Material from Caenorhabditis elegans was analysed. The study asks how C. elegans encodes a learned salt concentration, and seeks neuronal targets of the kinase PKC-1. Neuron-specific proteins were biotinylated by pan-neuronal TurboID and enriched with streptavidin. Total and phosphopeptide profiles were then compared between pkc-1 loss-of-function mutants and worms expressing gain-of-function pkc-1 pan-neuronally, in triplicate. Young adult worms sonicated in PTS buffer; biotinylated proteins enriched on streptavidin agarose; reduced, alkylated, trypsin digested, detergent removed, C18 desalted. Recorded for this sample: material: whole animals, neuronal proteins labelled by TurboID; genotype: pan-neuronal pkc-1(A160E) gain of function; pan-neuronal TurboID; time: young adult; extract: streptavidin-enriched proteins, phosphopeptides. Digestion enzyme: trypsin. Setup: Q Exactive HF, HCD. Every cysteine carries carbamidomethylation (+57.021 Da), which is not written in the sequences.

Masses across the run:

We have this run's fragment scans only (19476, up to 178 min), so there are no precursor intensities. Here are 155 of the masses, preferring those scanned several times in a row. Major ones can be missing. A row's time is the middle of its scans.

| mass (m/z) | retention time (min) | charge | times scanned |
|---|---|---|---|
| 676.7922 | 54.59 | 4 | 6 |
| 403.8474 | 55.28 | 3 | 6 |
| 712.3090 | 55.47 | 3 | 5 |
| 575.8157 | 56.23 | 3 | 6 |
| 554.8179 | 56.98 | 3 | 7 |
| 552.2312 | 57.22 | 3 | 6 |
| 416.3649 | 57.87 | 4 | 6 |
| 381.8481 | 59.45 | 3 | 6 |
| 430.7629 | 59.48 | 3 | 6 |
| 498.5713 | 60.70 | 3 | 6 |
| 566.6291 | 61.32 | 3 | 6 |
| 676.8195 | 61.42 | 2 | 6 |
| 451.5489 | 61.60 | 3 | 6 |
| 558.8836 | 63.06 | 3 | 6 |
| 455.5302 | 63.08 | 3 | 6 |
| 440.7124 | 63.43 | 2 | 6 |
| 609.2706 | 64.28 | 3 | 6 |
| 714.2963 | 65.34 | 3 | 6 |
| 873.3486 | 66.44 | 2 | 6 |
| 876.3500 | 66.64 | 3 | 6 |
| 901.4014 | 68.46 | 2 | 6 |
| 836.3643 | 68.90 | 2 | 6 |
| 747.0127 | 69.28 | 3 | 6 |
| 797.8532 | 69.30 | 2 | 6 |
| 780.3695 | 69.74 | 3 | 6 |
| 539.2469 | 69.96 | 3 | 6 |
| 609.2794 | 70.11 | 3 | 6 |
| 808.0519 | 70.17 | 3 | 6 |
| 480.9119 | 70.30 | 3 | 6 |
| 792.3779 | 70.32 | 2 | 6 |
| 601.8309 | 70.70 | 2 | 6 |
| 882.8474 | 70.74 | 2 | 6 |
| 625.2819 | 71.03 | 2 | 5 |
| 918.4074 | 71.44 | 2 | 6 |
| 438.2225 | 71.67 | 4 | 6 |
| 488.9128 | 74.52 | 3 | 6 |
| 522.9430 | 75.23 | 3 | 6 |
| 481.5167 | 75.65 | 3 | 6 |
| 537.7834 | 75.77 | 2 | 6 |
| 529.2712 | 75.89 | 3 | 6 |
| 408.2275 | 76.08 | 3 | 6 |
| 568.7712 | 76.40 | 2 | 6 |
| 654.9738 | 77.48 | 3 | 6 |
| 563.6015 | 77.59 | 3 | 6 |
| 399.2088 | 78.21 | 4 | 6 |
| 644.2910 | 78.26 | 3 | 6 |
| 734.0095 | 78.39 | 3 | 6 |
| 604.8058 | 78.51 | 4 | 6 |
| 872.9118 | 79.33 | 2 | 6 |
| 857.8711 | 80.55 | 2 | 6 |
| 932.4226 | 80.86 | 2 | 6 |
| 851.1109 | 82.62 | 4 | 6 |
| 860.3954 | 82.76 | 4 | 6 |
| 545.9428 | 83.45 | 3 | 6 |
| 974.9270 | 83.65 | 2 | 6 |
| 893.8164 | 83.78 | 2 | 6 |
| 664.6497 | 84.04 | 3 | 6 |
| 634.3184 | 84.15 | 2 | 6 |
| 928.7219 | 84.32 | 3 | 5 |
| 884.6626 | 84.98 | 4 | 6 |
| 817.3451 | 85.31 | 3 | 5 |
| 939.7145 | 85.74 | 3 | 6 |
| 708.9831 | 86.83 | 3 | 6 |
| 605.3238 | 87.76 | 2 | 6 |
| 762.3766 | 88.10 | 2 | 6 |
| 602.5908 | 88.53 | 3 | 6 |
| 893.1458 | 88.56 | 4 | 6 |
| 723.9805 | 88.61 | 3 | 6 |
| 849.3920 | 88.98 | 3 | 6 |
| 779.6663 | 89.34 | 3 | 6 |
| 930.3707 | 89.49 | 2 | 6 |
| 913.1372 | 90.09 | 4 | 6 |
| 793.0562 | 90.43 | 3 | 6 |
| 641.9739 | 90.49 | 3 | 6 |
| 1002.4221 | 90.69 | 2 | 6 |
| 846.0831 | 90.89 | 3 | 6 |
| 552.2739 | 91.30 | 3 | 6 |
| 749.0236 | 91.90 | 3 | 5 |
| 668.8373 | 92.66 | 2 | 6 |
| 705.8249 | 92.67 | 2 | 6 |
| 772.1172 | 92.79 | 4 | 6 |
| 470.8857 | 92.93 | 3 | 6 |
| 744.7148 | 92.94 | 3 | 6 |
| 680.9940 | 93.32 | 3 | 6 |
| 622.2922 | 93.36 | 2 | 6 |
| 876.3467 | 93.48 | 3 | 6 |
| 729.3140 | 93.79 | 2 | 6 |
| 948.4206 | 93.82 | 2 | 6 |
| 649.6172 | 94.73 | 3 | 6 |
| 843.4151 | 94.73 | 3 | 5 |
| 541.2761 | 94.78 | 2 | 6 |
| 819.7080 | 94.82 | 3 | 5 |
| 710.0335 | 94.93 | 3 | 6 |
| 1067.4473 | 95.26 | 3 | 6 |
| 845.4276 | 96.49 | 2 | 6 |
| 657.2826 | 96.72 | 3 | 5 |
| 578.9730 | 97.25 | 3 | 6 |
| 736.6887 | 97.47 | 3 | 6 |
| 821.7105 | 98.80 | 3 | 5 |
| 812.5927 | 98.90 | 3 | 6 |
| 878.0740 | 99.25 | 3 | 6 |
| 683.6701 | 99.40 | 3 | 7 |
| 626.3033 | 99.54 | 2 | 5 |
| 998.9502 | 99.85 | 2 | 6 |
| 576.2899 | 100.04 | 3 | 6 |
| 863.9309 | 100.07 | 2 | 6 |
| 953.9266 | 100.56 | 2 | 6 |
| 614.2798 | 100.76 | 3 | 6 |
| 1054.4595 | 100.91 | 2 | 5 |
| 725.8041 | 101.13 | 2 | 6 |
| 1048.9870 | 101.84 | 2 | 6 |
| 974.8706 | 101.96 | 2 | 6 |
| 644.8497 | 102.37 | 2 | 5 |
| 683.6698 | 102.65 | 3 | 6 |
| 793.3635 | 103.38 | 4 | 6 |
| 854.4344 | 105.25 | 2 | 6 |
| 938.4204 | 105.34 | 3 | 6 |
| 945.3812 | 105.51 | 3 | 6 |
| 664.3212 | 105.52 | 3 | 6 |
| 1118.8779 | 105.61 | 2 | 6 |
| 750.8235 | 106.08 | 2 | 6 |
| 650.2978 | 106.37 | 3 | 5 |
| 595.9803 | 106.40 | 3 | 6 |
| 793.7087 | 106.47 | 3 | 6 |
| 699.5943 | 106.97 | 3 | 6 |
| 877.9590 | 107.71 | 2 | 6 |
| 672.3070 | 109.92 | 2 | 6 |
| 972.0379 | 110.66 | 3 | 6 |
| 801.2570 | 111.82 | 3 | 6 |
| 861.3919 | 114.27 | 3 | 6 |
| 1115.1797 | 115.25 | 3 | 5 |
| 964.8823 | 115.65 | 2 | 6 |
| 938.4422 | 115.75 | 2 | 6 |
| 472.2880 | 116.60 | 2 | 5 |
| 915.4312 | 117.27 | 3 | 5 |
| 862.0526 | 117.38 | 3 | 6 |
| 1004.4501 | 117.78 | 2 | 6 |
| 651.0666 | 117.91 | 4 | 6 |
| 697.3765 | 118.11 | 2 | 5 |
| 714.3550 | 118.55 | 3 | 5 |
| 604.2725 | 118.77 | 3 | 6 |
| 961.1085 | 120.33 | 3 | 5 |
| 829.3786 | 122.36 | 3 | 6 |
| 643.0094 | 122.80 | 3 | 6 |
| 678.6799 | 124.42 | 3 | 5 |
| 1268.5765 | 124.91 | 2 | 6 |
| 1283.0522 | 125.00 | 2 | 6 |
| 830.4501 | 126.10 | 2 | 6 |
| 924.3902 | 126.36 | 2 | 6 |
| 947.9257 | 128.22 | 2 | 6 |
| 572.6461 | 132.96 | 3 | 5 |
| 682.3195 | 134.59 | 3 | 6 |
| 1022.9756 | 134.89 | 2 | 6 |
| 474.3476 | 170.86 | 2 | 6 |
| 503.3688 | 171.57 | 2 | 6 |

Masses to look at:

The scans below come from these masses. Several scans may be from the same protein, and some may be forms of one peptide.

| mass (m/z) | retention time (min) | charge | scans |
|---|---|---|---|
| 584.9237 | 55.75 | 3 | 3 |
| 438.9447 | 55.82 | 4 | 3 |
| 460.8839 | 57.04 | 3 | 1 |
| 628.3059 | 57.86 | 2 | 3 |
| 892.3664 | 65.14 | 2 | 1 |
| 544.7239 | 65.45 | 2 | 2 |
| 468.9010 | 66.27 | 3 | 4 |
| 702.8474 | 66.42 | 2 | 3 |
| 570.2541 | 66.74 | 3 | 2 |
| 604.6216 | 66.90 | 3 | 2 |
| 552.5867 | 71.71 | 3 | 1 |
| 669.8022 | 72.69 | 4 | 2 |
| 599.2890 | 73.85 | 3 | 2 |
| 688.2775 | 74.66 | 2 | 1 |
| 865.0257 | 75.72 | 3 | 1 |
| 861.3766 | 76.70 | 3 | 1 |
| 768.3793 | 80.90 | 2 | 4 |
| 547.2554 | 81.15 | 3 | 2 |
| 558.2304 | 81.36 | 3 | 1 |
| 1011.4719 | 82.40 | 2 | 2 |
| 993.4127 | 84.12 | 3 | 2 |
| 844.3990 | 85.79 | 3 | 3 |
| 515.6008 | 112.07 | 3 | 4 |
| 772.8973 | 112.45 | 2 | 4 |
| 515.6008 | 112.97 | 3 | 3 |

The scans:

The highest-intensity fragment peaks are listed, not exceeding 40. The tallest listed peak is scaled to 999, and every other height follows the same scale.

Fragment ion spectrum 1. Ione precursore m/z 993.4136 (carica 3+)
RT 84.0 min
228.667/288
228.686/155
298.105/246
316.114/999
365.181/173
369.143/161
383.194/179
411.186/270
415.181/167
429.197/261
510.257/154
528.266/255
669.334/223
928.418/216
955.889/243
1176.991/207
Peak identities:
* 669.334 = y5
* 928.418 = y8 +GSD
* 316.114 = b3 +EGE
* 429.197 = b4 +I
* 528.266 = b5 +V
* 955.889 = y18-H3PO4^2
* 1176.991 = y23-H3PO4^2
* 298.105 = b3-H2O
* 411.186 = b4-H2O
* 510.257 = b5-H2O
ID: EGEIVLAGSNPS(+79.97)AEEGAEDDGSDEHVER [toss-up]; alternatively EGEIVLAGS(+79.97)NPSAEEGAEDDGSDEHVER [long shot]
From: Translationally-controlled tumor protein homolog (tct-1, Q93573), if the peptide is right

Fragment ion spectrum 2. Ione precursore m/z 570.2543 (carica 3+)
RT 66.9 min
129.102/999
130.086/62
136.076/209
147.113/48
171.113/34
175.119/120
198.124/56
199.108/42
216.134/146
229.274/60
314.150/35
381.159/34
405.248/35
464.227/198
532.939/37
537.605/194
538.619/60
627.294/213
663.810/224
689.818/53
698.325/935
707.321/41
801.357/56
Peak identities:
* 175.119 = y1 +R
* 464.227 = y4 +GTM
* 627.294 = y5 +Y
* 314.150 = y5^2
* 663.810 = y13^2
* 216.134 = b2 +SK
* 698.325 = y14-H3PO4^2
* 198.124 = b2-H2O
* 199.108 = b2-NH3
* 171.113 = internal GI
* 136.076 = Y immonium
ID: SKS(+79.97)SDRGGGGIYGTMR [likely]; alternatively SKSS(+79.97)DRGGGGIYGTMR [long shot]
From: FERM domain-containing protein (tln-1, G5EGK1)

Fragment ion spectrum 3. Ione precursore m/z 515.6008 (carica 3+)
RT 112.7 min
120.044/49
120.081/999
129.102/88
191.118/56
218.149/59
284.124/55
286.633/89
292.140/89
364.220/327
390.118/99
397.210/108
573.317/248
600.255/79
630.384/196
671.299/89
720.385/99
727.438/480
Peak identities:
* 218.149 = y2 +AK
* 630.384 = y6
* 727.438 = y7 +P
* 364.220 = y7^2
* 390.118 = b3 +AHT(+79.97)
* 600.255 = b5 +PI
* 671.299 = b6 +A
* 129.102 = y1-H2O
* 292.140 = b3-H3PO4
* 573.317 = b6-H3PO4
* 720.385 = b7-H3PO4
* 284.124 = internal PGE
* 397.210 = internal PGEL
* 120.081 = F immonium
ID: AHT(+79.97)PIAFPGELLAK [very likely]
From: Multifunctional protein pyr-1 (pyr-1, Q18990)

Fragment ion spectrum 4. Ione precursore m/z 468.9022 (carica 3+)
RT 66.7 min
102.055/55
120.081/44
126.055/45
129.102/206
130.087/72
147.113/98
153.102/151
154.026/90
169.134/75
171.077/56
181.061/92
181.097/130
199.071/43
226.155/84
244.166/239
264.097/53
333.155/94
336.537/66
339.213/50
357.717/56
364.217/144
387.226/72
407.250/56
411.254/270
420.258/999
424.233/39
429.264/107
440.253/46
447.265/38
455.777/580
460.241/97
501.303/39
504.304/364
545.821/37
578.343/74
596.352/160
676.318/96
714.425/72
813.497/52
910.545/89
Peak identities:
* 147.113 = y1 +K
* 501.303 = y5
* 714.425 = y7 +GR
* 357.717 = y7^2
* 813.497 = y8 +V
* 407.250 = y8^2
* 910.545 = y9 +P
* 455.777 = y9^2
* 504.304 = y10^2 +P
* 336.537 = y10^3
* 129.102 = y1-H2O
* 130.087 = y1-NH3
* 387.226 = y4-NH3
* 447.265 = y9-NH3^2
* 545.821 = y11-H3PO4^2
* 199.071 = b2-H2O
* 102.055 = a1
ID: EST(+79.97)PPVGRPLGSK [likely]; alternatively ES(+79.97)TPPVGRPLGSK [long shot]
From: RNA polymerase II subunit A C-terminal domain phosphatase (fcp-1, Q95QG8)

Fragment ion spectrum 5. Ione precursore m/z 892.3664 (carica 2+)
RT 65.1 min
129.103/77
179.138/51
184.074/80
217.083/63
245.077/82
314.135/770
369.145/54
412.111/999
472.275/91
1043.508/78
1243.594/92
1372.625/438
Peak identities:
* 412.111 = y3 +PS(+79.97)E
* 1043.508 = b10
* 1243.594 = b12 +AE
* 1372.625 = b13 +E
* 217.083 = y2-H3PO4
* 314.135 = y3-H3PO4
ID: KATAQEGVEEAEEPS(+79.97)E [very likely]
From: UDENN domain-containing protein (CELE_T26A5.6, A0A8S4SRX5)

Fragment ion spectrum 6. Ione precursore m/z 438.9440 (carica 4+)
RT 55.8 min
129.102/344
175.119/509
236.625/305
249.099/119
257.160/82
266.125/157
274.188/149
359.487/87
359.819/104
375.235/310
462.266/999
Peak identities:
* 175.119 = y1 +R
* 274.188 = y2 +V
* 375.235 = y3 +T
* 462.266 = y4 +S
* 266.125 = b2 +HQ
* 257.160 = y2-NH3
* 249.099 = b2-NH3
ID: HQPHS(+79.97)RTS(+79.97)TVSTVR [long shot]; alternatively HQPHSRTS(+79.97)T(+79.97)VSTVR [long shot]; alternatively HQPHS(+79.97)RTST(+79.97)VSTVR [long shot]; alternatively HQPHSRT(+79.97)S(+79.97)TVSTVR [long shot]
From: Protein kinase domain-containing protein (hpo-34, Q93637), if the peptide is right

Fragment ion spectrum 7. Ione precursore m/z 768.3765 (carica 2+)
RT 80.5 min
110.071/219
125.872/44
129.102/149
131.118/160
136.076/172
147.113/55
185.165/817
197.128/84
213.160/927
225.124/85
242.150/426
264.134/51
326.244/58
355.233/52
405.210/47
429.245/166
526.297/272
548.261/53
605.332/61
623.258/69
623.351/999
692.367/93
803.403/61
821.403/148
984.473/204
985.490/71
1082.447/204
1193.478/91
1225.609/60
Peak identities:
* 147.113 = y1 +K
* 429.245 = y4 +PGQ
* 526.297 = y5 +P
* 623.351 = y6 +P
* 1082.447 = y9 +YES(+79.97)
* 213.160 = b2 +VI
* 326.244 = b3 +L
* 129.102 = y1-H2O
* 692.367 = y7-H3PO4
* 821.403 = y8-H3PO4
* 984.473 = y9-H3PO4
* 1193.478 = y10-NH3
* 1225.609 = y11-H3PO4
* 185.165 = a2
* 242.150 = internal LQ
* 355.233 = internal ILQ
* 405.210 = internal LQY
* 136.076 = Y immonium
ID: VILQYES(+79.97)PPPGQK [near certain]
From: Titin homolog (ttn-1, G4SLH0)

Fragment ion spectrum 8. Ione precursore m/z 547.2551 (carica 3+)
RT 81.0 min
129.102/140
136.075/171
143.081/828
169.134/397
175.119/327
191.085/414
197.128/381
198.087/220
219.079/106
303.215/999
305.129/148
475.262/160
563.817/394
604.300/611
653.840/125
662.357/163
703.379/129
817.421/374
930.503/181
Peak identities:
* 175.119 = y1 +R
* 303.215 = y2 +K
* 475.262 = y4 +GD
* 604.300 = y5 +E
* 703.379 = y6 +V
* 817.421 = y7 +N
* 930.503 = y8 +L
* 563.817 = y10^2 +PV
* 219.079 = b2 +SM
* 662.357 = y12-H3PO4^2
* 191.085 = a2
* 169.134 = internal PV-CO
* 197.128 = internal PV
ID: SMS(+79.97)QPVLNVEGDKR [near certain]
From: Spindle-defective protein 5 (spd-5, P91349)

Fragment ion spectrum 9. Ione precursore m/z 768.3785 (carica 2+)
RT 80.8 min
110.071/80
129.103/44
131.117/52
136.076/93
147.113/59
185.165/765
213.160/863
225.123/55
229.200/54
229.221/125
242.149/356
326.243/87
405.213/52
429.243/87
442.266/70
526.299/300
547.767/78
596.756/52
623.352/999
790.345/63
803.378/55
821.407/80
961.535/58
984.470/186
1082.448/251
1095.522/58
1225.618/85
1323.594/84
The same precursor as scan 7 and at about the same time. Shared peaks include scan 7's b2, b3, y1, y4, y5, y6 and y9.
Peak identities:
* 147.113 = y1 +K
* 429.243 = y4 +PGQ
* 526.299 = y5 +P
* 623.352 = y6 +P
* 790.345 = y7 +S(+79.97)
* 1082.448 = y9 +YE
* 1323.594 = y11 +LQ
* 213.160 = b2 +VI
* 326.243 = b3 +L
* 129.103 = y1-H2O
* 821.407 = y8-H3PO4
* 984.470 = y9-H3PO4
* 596.756 = y10-H2O^2
* 1225.618 = y11-H3PO4
* 185.165 = a2
* 242.149 = internal LQ
* 405.213 = internal LQY
* 136.076 = Y immonium
ID: VILQYES(+79.97)PPPGQK [near certain]
From: Titin homolog (ttn-1, G4SLH0)

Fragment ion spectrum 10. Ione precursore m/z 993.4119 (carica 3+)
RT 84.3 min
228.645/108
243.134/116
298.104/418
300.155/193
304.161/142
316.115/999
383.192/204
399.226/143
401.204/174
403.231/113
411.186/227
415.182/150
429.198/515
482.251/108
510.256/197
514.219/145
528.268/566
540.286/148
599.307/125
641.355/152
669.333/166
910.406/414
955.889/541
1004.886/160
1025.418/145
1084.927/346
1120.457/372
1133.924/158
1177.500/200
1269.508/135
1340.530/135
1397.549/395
Peak identities:
* 304.161 = y2 +ER
* 403.231 = y3 +V
* 540.286 = y4 +H
* 669.333 = y5 +E
* 1133.924 = y21^2
* 316.115 = b3 +EGE
* 429.198 = b4 +I
* 528.268 = b5 +V
* 641.355 = b6 +L
* 910.406 = y8-H3PO4
* 1269.508 = y11-H3PO4
* 1340.530 = y12-H3PO4
* 1397.549 = y13-H3PO4
* 955.889 = y18-H3PO4^2
* 1084.927 = y21-H3PO4^2
* 1120.457 = y22-H3PO4^2
* 298.104 = b3-H2O
* 411.186 = b4-H2O
* 510.256 = b5-H2O
* 401.204 = a4
* 243.134 = internal EI
* 300.155 = internal GEI
* 399.226 = internal GEIV
* 514.219 = internal PSAEE
ID: EGEIVLAGSNPSAEEGAEDDGS(+79.97)DEHVER [near certain]
From: Translationally-controlled tumor protein homolog (tct-1, Q93573)

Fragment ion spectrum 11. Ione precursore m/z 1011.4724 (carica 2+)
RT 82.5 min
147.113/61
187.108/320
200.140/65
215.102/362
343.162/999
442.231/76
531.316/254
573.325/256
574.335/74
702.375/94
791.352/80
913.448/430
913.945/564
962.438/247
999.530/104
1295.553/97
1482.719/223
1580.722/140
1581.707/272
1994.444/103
Peak identities:
* 147.113 = y1 +K
* 573.325 = y5
* 702.375 = y6 +E
* 999.530 = y9 +PTV
* 1580.722 = y14
* 215.102 = b2 +DV
* 343.162 = b3 +Q
* 442.231 = b4 +V
* 1482.719 = y14-H3PO4
* 187.108 = a2
ID: DVQVPETSS(+79.97)PTVEPTVEK [toss-up]; alternatively DVQVPETS(+79.97)SPTVEPTVEK [long shot]; alternatively DVQVPET(+79.97)SSPTVEPTVEK [long shot]
From: Titin homolog (ttn-1, G4SLH0)

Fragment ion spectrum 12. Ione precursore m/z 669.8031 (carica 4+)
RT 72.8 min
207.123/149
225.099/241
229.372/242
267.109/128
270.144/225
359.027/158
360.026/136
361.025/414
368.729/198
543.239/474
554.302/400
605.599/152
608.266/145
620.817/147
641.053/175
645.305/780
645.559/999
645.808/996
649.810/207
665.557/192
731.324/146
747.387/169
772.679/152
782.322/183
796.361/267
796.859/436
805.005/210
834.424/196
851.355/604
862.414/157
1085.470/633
Peak identities:
* 851.355 = y7
* 1085.470 = y9 +PH
* 543.239 = y9^2
* 731.324 = y12^2 +TFQ
* 605.599 = y15^3 +SHE
* 862.414 = b7
* 796.361 = b13^2
* 554.302 = b5-H3PO4
* 649.810 = b11-H2O^2
* 747.387 = b13-H3PO4^2
* 834.424 = a7
* 645.305 = precursor-H3PO4^4
* 665.557 = precursor-NH3^4
* 225.099 = internal SH
* 267.109 = internal HE
* 645.559 = precursor-H3PO4^4+i
* 645.808 = precursor-H3PO4^4+2i
* 796.859 = b13^2+i
ID: LSQRS(+79.97)PISHETFQPHDECNSVK [toss-up]; alternatively LS(+79.97)QRSPISHETFQPHDECNSVK [long shot]
From: Protein kinase domain-containing protein (hpo-34, Q93637), if the peptide is right

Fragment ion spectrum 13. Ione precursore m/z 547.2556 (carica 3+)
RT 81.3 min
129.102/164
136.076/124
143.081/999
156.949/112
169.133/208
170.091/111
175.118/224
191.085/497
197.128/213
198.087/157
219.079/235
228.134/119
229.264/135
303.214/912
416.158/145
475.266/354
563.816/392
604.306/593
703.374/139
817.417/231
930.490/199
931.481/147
Same precursor as scan 8 and at about the same time. The peaks in common include scan 8's y1, y2, y4, y5, y6, y7, y8 and y10^2.
Peak identities:
* 175.118 = y1 +R
* 303.214 = y2 +K
* 475.266 = y4 +GD
* 604.306 = y5 +E
* 703.374 = y6 +V
* 817.417 = y7 +N
* 930.490 = y8 +L
* 563.816 = y10^2 +PV
* 219.079 = b2 +SM
* 416.158 = b4-H3PO4
* 191.085 = a2
* 169.133 = internal PV-CO
* 197.128 = internal PV
* 228.134 = internal LN
ID: SMS(+79.97)QPVLNVEGDKR [very likely]; alternatively S(+79.97)MSQPVLNVEGDKR [long shot]
From: Spindle-defective protein 5 (spd-5, P91349)

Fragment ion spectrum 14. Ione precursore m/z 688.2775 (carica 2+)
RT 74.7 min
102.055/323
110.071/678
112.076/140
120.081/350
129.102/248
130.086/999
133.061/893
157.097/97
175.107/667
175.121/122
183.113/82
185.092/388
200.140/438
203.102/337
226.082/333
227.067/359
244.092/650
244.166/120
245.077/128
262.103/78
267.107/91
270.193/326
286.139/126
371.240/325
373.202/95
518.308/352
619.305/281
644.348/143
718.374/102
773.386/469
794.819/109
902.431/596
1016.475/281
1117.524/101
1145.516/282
Peak identities:
* 133.061 = y1 +N
* 262.103 = y2 +E
* 270.193 = b2 +RI
* 371.240 = b3 +T
* 518.308 = b4 +F
* 244.092 = y2-H2O
* 245.077 = y2-NH3
* 644.348 = b6-H3PO4
* 773.386 = b7-H3PO4
* 902.431 = b8-H3PO4
* 1016.475 = b9-H3PO4
* 1145.516 = b10-H3PO4
* 102.055 = E immonium
* 120.081 = F immonium
ID: RITFGS(+79.97)EENEN [near certain]
From: T20D4.11-like domain-containing protein (CELE_F59E11.5, O16761)

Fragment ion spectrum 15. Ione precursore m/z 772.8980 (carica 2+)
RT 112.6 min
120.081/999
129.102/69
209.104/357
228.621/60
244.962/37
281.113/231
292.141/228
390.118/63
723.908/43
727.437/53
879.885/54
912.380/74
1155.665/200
Peak identities:
* 727.437 = y7
* 1155.665 = y11
* 209.104 = b2 +AH
* 390.118 = b3 +T(+79.97)
* 129.102 = y1-H2O
* 292.141 = b3-H3PO4
* 723.908 = precursor-H3PO4^2
* 120.081 = F immonium
ID: AHT(+79.97)PIAFPGELLAK [toss-up]
From: Multifunctional protein pyr-1 (pyr-1, Q18990), if the peptide is right

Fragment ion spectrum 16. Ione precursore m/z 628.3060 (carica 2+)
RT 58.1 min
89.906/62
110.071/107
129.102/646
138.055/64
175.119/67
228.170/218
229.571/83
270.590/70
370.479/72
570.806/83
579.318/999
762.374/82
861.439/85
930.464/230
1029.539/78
Peak identities:
* 175.119 = y1 +R
* 762.374 = y7
* 861.439 = y8 +V
* 228.170 = b2 +KV
* 930.464 = y9-H3PO4
* 1029.539 = y10-H3PO4
* 579.318 = precursor-H3PO4^2
ID: KVS(+79.97)VSNTTSPR [very likely]
From: BTB domain-containing protein (inso-1, Q18776)

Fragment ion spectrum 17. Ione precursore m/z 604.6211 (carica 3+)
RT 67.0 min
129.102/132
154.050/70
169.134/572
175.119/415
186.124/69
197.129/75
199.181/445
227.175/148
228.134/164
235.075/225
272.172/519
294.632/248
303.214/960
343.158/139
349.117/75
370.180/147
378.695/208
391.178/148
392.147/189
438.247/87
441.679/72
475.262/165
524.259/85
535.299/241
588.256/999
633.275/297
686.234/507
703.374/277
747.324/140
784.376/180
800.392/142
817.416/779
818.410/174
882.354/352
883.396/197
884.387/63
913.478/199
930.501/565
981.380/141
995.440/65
Relative to scan 13, the neutral mass is about 172.10 Da heavier. Recurring here: scan 13's y1, y2, y4, y6, y7 and y8. Shifted by that mass: scan 13's b2 to 391.178 (b3 here).
Peak identities:
* 175.119 = y1 +R
* 303.214 = y2 +K
* 475.262 = y4 +GD
* 703.374 = y6 +VE
* 817.416 = y7 +N
* 930.501 = y8 +L
* 391.178 = b3 +RSM(+15.99)
* 686.234 = b5 +S(+79.97)Q
* 392.147 = b6^2 +P
* 882.354 = b7 +V
* 441.679 = b7^2
* 995.440 = b8 +L
* 800.392 = y7-NH3
* 913.478 = y8-NH3
* 588.256 = b5-H3PO4
* 294.632 = b5-H3PO4^2
* 343.158 = b6-H3PO4^2
* 784.376 = b7-H3PO4
* 169.134 = internal PV-CO
* 197.129 = internal PV
* 228.134 = internal LN
* 235.075 = internal SM(+15.99)
ID: RSM(+15.99)S(+79.97)QPVLNVEGDKR [very likely]; alternatively RS(+79.97)M(+15.99)SQPVLNVEGDKR [long shot]
From: Spindle-defective protein 5 (spd-5, P91349)

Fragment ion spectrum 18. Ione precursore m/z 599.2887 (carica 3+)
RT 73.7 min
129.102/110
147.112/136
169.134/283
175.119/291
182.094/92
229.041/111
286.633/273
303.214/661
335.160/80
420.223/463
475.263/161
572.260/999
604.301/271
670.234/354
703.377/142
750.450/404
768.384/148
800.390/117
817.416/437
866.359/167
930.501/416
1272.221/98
Compared with scan 17, this peptide measures about 16.00 Da lighter. Shared peaks include that scan's y1, y2, y4, y6, y7 and y8. Shifted by that mass: scan 17's b5 to 670.234, b7 to 866.359.
Peak identities:
* 175.119 = y1 +R
* 303.214 = y2 +K
* 475.263 = y4 +GD
* 604.301 = y5 +E
* 703.377 = y6 +V
* 817.416 = y7 +N
* 930.501 = y8 +L
* 670.234 = b5
* 866.359 = b7 +PV
* 800.390 = y7-NH3
* 572.260 = b5-H3PO4
* 286.633 = b5-H3PO4^2
* 335.160 = b6-H3PO4^2
* 768.384 = b7-H3PO4
ID: RSMS(+79.97)QPVLNVEGDKR [toss-up]; alternatively RS(+79.97)MSQPVLNVEGDKR [toss-up]
From: Spindle-defective protein 5 (spd-5, P91349)

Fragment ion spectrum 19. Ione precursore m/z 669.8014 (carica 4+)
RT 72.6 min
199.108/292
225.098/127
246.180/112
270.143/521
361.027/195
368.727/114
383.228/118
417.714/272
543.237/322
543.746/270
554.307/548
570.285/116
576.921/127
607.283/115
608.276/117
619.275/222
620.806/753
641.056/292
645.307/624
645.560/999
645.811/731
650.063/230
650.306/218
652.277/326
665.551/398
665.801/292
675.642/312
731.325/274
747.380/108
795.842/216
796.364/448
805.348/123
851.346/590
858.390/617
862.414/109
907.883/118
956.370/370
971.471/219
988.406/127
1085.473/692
Peak identities:
* 246.180 = y2 +VK
* 607.283 = y5 +CNS
* 851.346 = y7 +DE
* 988.406 = y8 +H
* 1085.473 = y9 +P
* 543.237 = y9^2
* 731.325 = y12^2 +TFQ
* 795.842 = y13^2 +E
* 907.883 = y15^2 +SH
* 675.642 = y17^3 +PI
* 652.277 = b5
* 862.414 = b7 +PI
* 608.276 = b10^2 +SHE
* 796.364 = b13^2 +TFQ
* 554.307 = b5-H3PO4
* 747.380 = b13-H3PO4^2
* 645.307 = precursor-H3PO4^4
* 665.551 = precursor-NH3^4
* 225.098 = internal SH
* 645.560 = precursor-H3PO4^4+i
* 645.811 = precursor-H3PO4^4+2i
* 665.801 = precursor-NH3^4+i
ID: LSQRS(+79.97)PISHETFQPHDECNSVK [likely]; alternatively LS(+79.97)QRSPISHETFQPHDECNSVK [long shot]
From: Protein kinase domain-containing protein (hpo-34, Q93637)

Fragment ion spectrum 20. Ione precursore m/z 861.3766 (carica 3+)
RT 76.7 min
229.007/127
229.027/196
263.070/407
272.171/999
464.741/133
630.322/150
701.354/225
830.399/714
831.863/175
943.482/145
Peak identities:
* 272.171 = y2 +PR
* 630.322 = y5 +TQE
* 701.354 = y6 +A
* 830.399 = y7 +E
* 943.482 = y8 +I
ID: KIVET(+79.97)EDEEEDNQIEATQEPR [very likely]
From: Titin homolog (ttn-1, G4SLH0)

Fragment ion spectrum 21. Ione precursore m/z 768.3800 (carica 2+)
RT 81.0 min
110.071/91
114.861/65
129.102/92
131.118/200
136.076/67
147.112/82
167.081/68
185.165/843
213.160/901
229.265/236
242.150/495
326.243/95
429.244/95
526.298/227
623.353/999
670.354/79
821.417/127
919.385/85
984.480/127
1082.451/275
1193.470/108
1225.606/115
The same precursor as scan 9 and at about the same time. Recurring here: that scan's b2, b3, y1, y4, y5, y6 and y9.
Peak identities:
* 147.112 = y1 +K
* 429.244 = y4 +PGQ
* 526.298 = y5 +P
* 623.353 = y6 +P
* 919.385 = y8 +ES(+79.97)
* 1082.451 = y9 +Y
* 213.160 = b2 +VI
* 326.243 = b3 +L
* 129.102 = y1-H2O
* 821.417 = y8-H3PO4
* 984.480 = y9-H3PO4
* 1225.606 = y11-H3PO4
* 185.165 = a2
* 242.150 = internal LQ
* 136.076 = Y immonium
ID: VILQYES(+79.97)PPPGQK [near certain]
From: Titin homolog (ttn-1, G4SLH0)

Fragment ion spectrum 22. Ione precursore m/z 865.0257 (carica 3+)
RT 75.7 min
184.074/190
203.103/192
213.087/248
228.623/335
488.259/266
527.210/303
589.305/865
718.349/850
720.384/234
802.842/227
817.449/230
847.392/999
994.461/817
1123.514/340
Peak identities:
* 488.259 = y4
* 589.305 = y5 +T
* 718.349 = y6 +E
* 847.392 = y7 +E
* 994.461 = y8 +F
* 1123.514 = y9 +E
* 213.087 = b2-H2O
* 527.210 = b5-H2O
* 203.103 = a2
ID: ETANEITKDDS(+79.97)GEEFEETNAQR [toss-up]; alternatively ETANEIT(+79.97)KDDSGEEFEETNAQR [long shot]; alternatively ET(+79.97)ANEITKDDSGEEFEETNAQR [long shot]
From: Telomere length regulation protein clk-2 (clk-2, Q95YE9)

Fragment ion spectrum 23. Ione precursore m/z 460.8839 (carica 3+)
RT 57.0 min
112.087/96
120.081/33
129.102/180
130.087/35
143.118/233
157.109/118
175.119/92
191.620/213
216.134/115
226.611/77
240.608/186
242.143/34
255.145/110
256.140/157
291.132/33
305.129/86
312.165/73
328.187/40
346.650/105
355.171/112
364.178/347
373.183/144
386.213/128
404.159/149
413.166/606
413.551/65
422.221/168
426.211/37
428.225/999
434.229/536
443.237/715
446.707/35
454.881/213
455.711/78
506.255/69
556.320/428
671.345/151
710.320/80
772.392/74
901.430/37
Peak identities:
* 175.119 = y1 +R
* 386.213 = y4 +GGP
* 443.237 = y5 +G
* 556.320 = y6 +I
* 671.345 = y7 +D
* 772.392 = y8 +T
* 901.430 = y9 +E
* 157.109 = b2^2 +RR
* 240.608 = b3^2 +S(+79.97)
* 305.129 = b4^2 +E
* 413.166 = b6^2 +TD
* 255.145 = y2-NH3
* 312.165 = y3-NH3
* 426.211 = y5-NH3
* 191.620 = b3-H3PO4^2
* 256.140 = b4-H3PO4^2
* 346.650 = b5-H2O^2
* 364.178 = b6-H3PO4^2
* 404.159 = b6-H2O^2
* 506.255 = b10-H3PO4^2
* 428.225 = precursor-H3PO4^3
* 454.881 = precursor-H2O^3
* 112.087 = R-NH3 immonium
ID: RRS(+79.97)ETDIGGGPR [near certain]
From: Protein kinase C (pkc-2, A0A4V6M3D7)

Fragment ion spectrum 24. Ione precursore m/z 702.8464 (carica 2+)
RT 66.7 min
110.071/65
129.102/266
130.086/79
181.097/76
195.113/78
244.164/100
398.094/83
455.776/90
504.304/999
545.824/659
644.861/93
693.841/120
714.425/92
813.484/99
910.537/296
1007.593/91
Peak identities:
* 714.425 = y7
* 813.484 = y8 +V
* 910.537 = y9 +P
* 455.776 = y9^2
* 1007.593 = y10 +P
* 504.304 = y10^2
* 398.094 = b3 +EST(+79.97)
* 129.102 = y1-H2O
* 130.086 = y1-NH3
* 545.824 = y11-H3PO4^2
* 693.841 = precursor-H2O^2
* 195.113 = internal PP
ID: EST(+79.97)PPVGRPLGSK [likely]; alternatively ES(+79.97)TPPVGRPLGSK [long shot]
From: RNA polymerase II subunit A C-terminal domain phosphatase (fcp-1, Q95QG8)

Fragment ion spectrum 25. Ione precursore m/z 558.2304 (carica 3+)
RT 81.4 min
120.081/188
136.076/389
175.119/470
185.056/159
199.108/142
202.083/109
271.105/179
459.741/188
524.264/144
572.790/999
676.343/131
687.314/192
Peak identities:
* 175.119 = y1 +R
* 459.741 = y7^2
* 524.264 = y8^2 +E
* 572.790 = y9^2 +P
* 202.083 = b2 +SN
* 687.314 = y11-H3PO4^2
* 185.056 = b2-NH3
* 271.105 = b3-H3PO4
* 120.081 = F immonium
ID: SNS(+79.97)CPEFPIDRDR [near certain]
From: Protein pid-5 (pid-5, Q9GUI6)

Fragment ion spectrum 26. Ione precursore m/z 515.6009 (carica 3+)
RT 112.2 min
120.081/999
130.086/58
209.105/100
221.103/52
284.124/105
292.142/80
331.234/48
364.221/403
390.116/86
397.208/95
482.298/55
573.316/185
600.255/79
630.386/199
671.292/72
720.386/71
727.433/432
The same precursor as scan 3. Recurring here: scan 3's b3, b5, b6, y6, y7 and y7^2.
Peak identities:
* 331.234 = y3 +LAK
* 630.386 = y6 +GEL
* 727.433 = y7 +P
* 364.221 = y7^2
* 209.105 = b2 +AH
* 390.116 = b3 +T(+79.97)
* 600.255 = b5 +PI
* 671.292 = b6 +A
* 130.086 = y1-NH3
* 292.142 = b3-H3PO4
* 573.316 = b6-H3PO4
* 720.386 = b7-H3PO4
* 284.124 = internal PGE
* 397.208 = internal PGEL
* 120.081 = F immonium
ID: AHT(+79.97)PIAFPGELLAK [near certain]
From: Multifunctional protein pyr-1 (pyr-1, Q18990)

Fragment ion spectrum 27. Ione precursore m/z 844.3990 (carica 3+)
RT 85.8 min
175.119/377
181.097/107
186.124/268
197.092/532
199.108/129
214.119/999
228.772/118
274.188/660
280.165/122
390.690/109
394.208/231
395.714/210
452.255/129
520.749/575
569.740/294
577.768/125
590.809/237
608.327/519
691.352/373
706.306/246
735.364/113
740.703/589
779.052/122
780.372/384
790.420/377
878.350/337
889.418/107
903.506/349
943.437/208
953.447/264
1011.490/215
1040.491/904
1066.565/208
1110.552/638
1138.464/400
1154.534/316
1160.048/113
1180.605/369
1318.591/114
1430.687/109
Peak identities:
* 175.119 = y1 +R
* 274.188 = y2 +V
* 706.306 = y5 +HQS(+79.97)
* 878.350 = y7 +GD
* 1138.464 = y9 +PY
* 569.740 = y9^2
* 214.119 = b2 +VN
* 608.327 = y5-H3PO4
* 780.372 = y7-H3PO4
* 390.690 = y7-H3PO4^2
* 943.437 = y8-H3PO4
* 1040.491 = y9-H3PO4
* 520.749 = y9-H3PO4^2
* 1154.534 = y10-H3PO4
* 577.768 = y10-H3PO4^2
* 1430.687 = y12-H3PO4
* 1011.490 = y17-H3PO4^2
* 1110.552 = y19-H3PO4^2
* 197.092 = b2-NH3
* 394.208 = b4-H2O
* 186.124 = a2
* 181.097 = internal PT-H2O
* 199.108 = internal PT
* 691.352 = internal PTVQQH
ID: VNPTVQQHVIYNPYGDHQS(+79.97)VR [near certain]
From: Protein kinase domain-containing protein (hpo-34, Q93637)

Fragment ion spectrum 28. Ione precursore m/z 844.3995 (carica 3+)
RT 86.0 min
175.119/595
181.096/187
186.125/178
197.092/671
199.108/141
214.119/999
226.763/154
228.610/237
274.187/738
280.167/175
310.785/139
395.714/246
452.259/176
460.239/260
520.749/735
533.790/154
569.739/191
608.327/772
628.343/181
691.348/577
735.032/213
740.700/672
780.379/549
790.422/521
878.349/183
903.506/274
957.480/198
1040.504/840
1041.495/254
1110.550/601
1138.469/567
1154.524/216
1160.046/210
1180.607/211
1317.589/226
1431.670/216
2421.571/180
Same precursor as scan 27 and at about the same time. Shared peaks include that scan's b2, y1, y2, y7, y9 and y9^2.
Peak identities:
* 175.119 = y1 +R
* 274.187 = y2 +V
* 878.349 = y7
* 1138.469 = y9 +PY
* 569.739 = y9^2
* 214.119 = b2 +VN
* 608.327 = y5-H3PO4
* 780.379 = y7-H3PO4
* 520.749 = y9-H3PO4^2
* 1154.524 = y10-H3PO4
* 1317.589 = y11-H3PO4
* 1110.550 = y19-H3PO4^2
* 197.092 = b2-NH3
* 186.125 = a2
* 181.096 = internal PT-H2O
* 199.108 = internal PT
* 691.348 = internal PTVQQH
ID: VNPTVQQHVIYNPYGDHQS(+79.97)VR [very likely]
From: Protein kinase domain-containing protein (hpo-34, Q93637)

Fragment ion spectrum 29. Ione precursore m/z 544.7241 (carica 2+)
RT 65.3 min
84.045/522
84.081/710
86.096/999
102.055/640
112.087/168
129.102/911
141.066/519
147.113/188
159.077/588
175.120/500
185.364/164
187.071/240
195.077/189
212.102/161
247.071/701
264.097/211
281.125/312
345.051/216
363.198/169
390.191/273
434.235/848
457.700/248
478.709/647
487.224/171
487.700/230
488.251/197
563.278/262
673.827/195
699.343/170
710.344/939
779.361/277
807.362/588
Peak identities:
* 175.120 = y1 +R
* 363.198 = y3 +TS
* 434.235 = y4 +A
* 563.278 = y5 +E
* 710.344 = y6 +F
* 487.700 = y8^2 +PS(+79.97)
* 212.102 = b2 +NP
* 779.361 = y7-H3PO4
* 390.191 = y7-H3PO4^2
* 195.077 = b2-NH3
* 281.125 = b3-H3PO4
* 84.045 = E-H2O immonium
* 102.055 = E immonium
* 112.087 = R-NH3 immonium
ID: NPS(+79.97)FEATSR [near certain]
From: Copine family protein 1 (cpna-1, H2KYS8)

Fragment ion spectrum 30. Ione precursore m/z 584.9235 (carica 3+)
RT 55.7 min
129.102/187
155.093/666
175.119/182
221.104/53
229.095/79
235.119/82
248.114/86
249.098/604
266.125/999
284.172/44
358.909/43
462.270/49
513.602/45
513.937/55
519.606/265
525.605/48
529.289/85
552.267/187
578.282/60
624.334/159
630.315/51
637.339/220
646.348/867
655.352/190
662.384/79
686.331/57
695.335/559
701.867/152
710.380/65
Peak identities:
* 175.119 = y1 +R
* 462.270 = y4 +STV
* 662.384 = y6 +TV
* 266.125 = b2 +HQ
* 578.282 = y10-H3PO4^2
* 695.335 = y12-H3PO4^2
* 248.114 = b2-H2O
* 249.098 = b2-NH3
* 552.267 = precursor-H3PO4^3
* 235.119 = internal PH
ID: HQPHS(+79.97)RTS(+79.97)TVSTVR [toss-up]; alternatively HQPHS(+79.97)RT(+79.97)STVSTVR [long shot]; alternatively HQPHSRT(+79.97)S(+79.97)TVSTVR [long shot]
From: Protein kinase domain-containing protein (hpo-34, Q93637), if the peptide is right

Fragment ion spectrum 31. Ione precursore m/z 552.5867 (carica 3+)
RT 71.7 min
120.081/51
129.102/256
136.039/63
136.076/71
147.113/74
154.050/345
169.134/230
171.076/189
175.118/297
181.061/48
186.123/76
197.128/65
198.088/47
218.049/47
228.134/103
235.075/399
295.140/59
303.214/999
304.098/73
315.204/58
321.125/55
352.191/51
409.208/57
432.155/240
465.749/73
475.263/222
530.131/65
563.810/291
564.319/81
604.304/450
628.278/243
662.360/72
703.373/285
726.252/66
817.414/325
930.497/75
Compared with scan 13, the neutral mass is about 15.99 Da heavier. Shared peaks include scan 13's y1, y2, y4, y5, y6, y7, y8 and y10^2. Shifted by that mass: scan 13's b2 to 235.075.
Peak identities:
* 175.118 = y1 +R
* 303.214 = y2 +K
* 475.263 = y4 +GD
* 604.304 = y5 +E
* 703.373 = y6 +V
* 352.191 = y6^2
* 817.414 = y7 +N
* 409.208 = y7^2
* 930.497 = y8 +L
* 465.749 = y8^2
* 563.810 = y10^2 +PV
* 235.075 = b2 +SM(+15.99)
* 530.131 = b4 +S(+79.97)Q
* 726.252 = b6 +PV
* 662.360 = y12-H3PO4^2
* 171.076 = b2-CH4SO
* 304.098 = b3-H3PO4
* 432.155 = b4-H3PO4
* 628.278 = b6-H3PO4
* 169.134 = internal PV-CO
* 197.128 = internal PV
* 228.134 = internal LN
ID: SM(+15.99)S(+79.97)QPVLNVEGDKR [near certain]
From: Spindle-defective protein 5 (spd-5, P91349)

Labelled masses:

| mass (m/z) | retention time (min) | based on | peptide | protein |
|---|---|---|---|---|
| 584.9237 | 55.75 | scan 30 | HQPHS(+79.97)RTS(+79.97)TVSTVR (only a guess) | hpo-34, if the peptide is right |
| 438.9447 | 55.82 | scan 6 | HQPHS(+79.97)RTS(+79.97)TVSTVR (only a guess) | hpo-34, if the peptide is right |
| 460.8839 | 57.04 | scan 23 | RRS(+79.97)ETDIGGGPR | pkc-2 |
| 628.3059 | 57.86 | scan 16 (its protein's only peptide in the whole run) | KVS(+79.97)VSNTTSPR | inso-1 (rests on one peptide) |
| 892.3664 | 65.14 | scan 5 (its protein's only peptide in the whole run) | KATAQEGVEEAEEPS(+79.97)E | UDENN domain-containing protein (A0A8S4SRX5) (rests on one peptide) |
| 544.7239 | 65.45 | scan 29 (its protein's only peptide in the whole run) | NPS(+79.97)FEATSR | cpna-1 (rests on one peptide) |
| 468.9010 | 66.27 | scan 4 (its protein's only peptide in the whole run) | EST(+79.97)PPVGRPLGSK (site uncertain) | fcp-1 (rests on one peptide) |
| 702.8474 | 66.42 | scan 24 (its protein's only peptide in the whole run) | EST(+79.97)PPVGRPLGSK (site uncertain) | fcp-1 (rests on one peptide) |
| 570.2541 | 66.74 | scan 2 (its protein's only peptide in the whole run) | SKS(+79.97)SDRGGGGIYGTMR (site uncertain) | tln-1 (rests on one peptide) |
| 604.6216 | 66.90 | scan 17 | RSM(+15.99)S(+79.97)QPVLNVEGDKR (site uncertain) | spd-5 |
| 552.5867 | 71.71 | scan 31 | SM(+15.99)S(+79.97)QPVLNVEGDKR | spd-5 |
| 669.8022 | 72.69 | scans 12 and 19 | LSQRS(+79.97)PISHETFQPHDECNSVK (site uncertain) | hpo-34 |
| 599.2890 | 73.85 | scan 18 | RSMS(+79.97)QPVLNVEGDKR (site uncertain) | spd-5 |
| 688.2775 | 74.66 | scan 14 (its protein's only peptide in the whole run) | RITFGS(+79.97)EENEN | T20D4.11-like domain-containing protein (O16761) (rests on one peptide) |
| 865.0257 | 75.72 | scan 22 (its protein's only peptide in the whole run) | ETANEITKDDS(+79.97)GEEFEETNAQR (site uncertain) | clk-2 (rests on one peptide) |
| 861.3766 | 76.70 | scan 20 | KIVET(+79.97)EDEEEDNQIEATQEPR | ttn-1 |
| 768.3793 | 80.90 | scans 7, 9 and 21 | VILQYES(+79.97)PPPGQK | ttn-1 |
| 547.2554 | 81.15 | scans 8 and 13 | SMS(+79.97)QPVLNVEGDKR | spd-5 |
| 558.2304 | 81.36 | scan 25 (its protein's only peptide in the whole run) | SNS(+79.97)CPEFPIDRDR | pid-5 (rests on one peptide) |
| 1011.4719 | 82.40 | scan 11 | DVQVPETSS(+79.97)PTVEPTVEK (site uncertain) | ttn-1 |
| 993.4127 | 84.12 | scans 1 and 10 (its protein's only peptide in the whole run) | EGEIVLAGSNPSAEEGAEDDGS(+79.97)DEHVER | tct-1 (rests on one peptide) |
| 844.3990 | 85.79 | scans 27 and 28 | VNPTVQQHVIYNPYGDHQS(+79.97)VR | hpo-34 |
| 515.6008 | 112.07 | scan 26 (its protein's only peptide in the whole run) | AHT(+79.97)PIAFPGELLAK | pyr-1 (rests on one peptide) |
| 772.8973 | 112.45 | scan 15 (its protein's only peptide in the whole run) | AHT(+79.97)PIAFPGELLAK (uncertain) | pyr-1, if the peptide is right (rests on one peptide) |
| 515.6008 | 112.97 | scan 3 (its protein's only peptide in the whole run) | AHT(+79.97)PIAFPGELLAK | pyr-1 (rests on one peptide) |

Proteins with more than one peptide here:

- Scans 7, 9, 11, 20 and 21: 3 peptides of Titin homolog (ttn-1, G4SLH0). These scans cover residues 680-692, 1116-1136 and 5775-5792 of its 18562 residues.
- Scans 8, 13, 17, 18 and 31: 2 peptides of Spindle-defective protein 5 (spd-5, P91349). These scans cover residues 22-36 of its 1198 residues.
- Scans 19, 27 and 28: 2 peptides of Protein kinase domain-containing protein (hpo-34, Q93637). These scans cover residues 596-616 and 646-667 of its 772 residues. Scans 6, 12 and 30 may belong here too.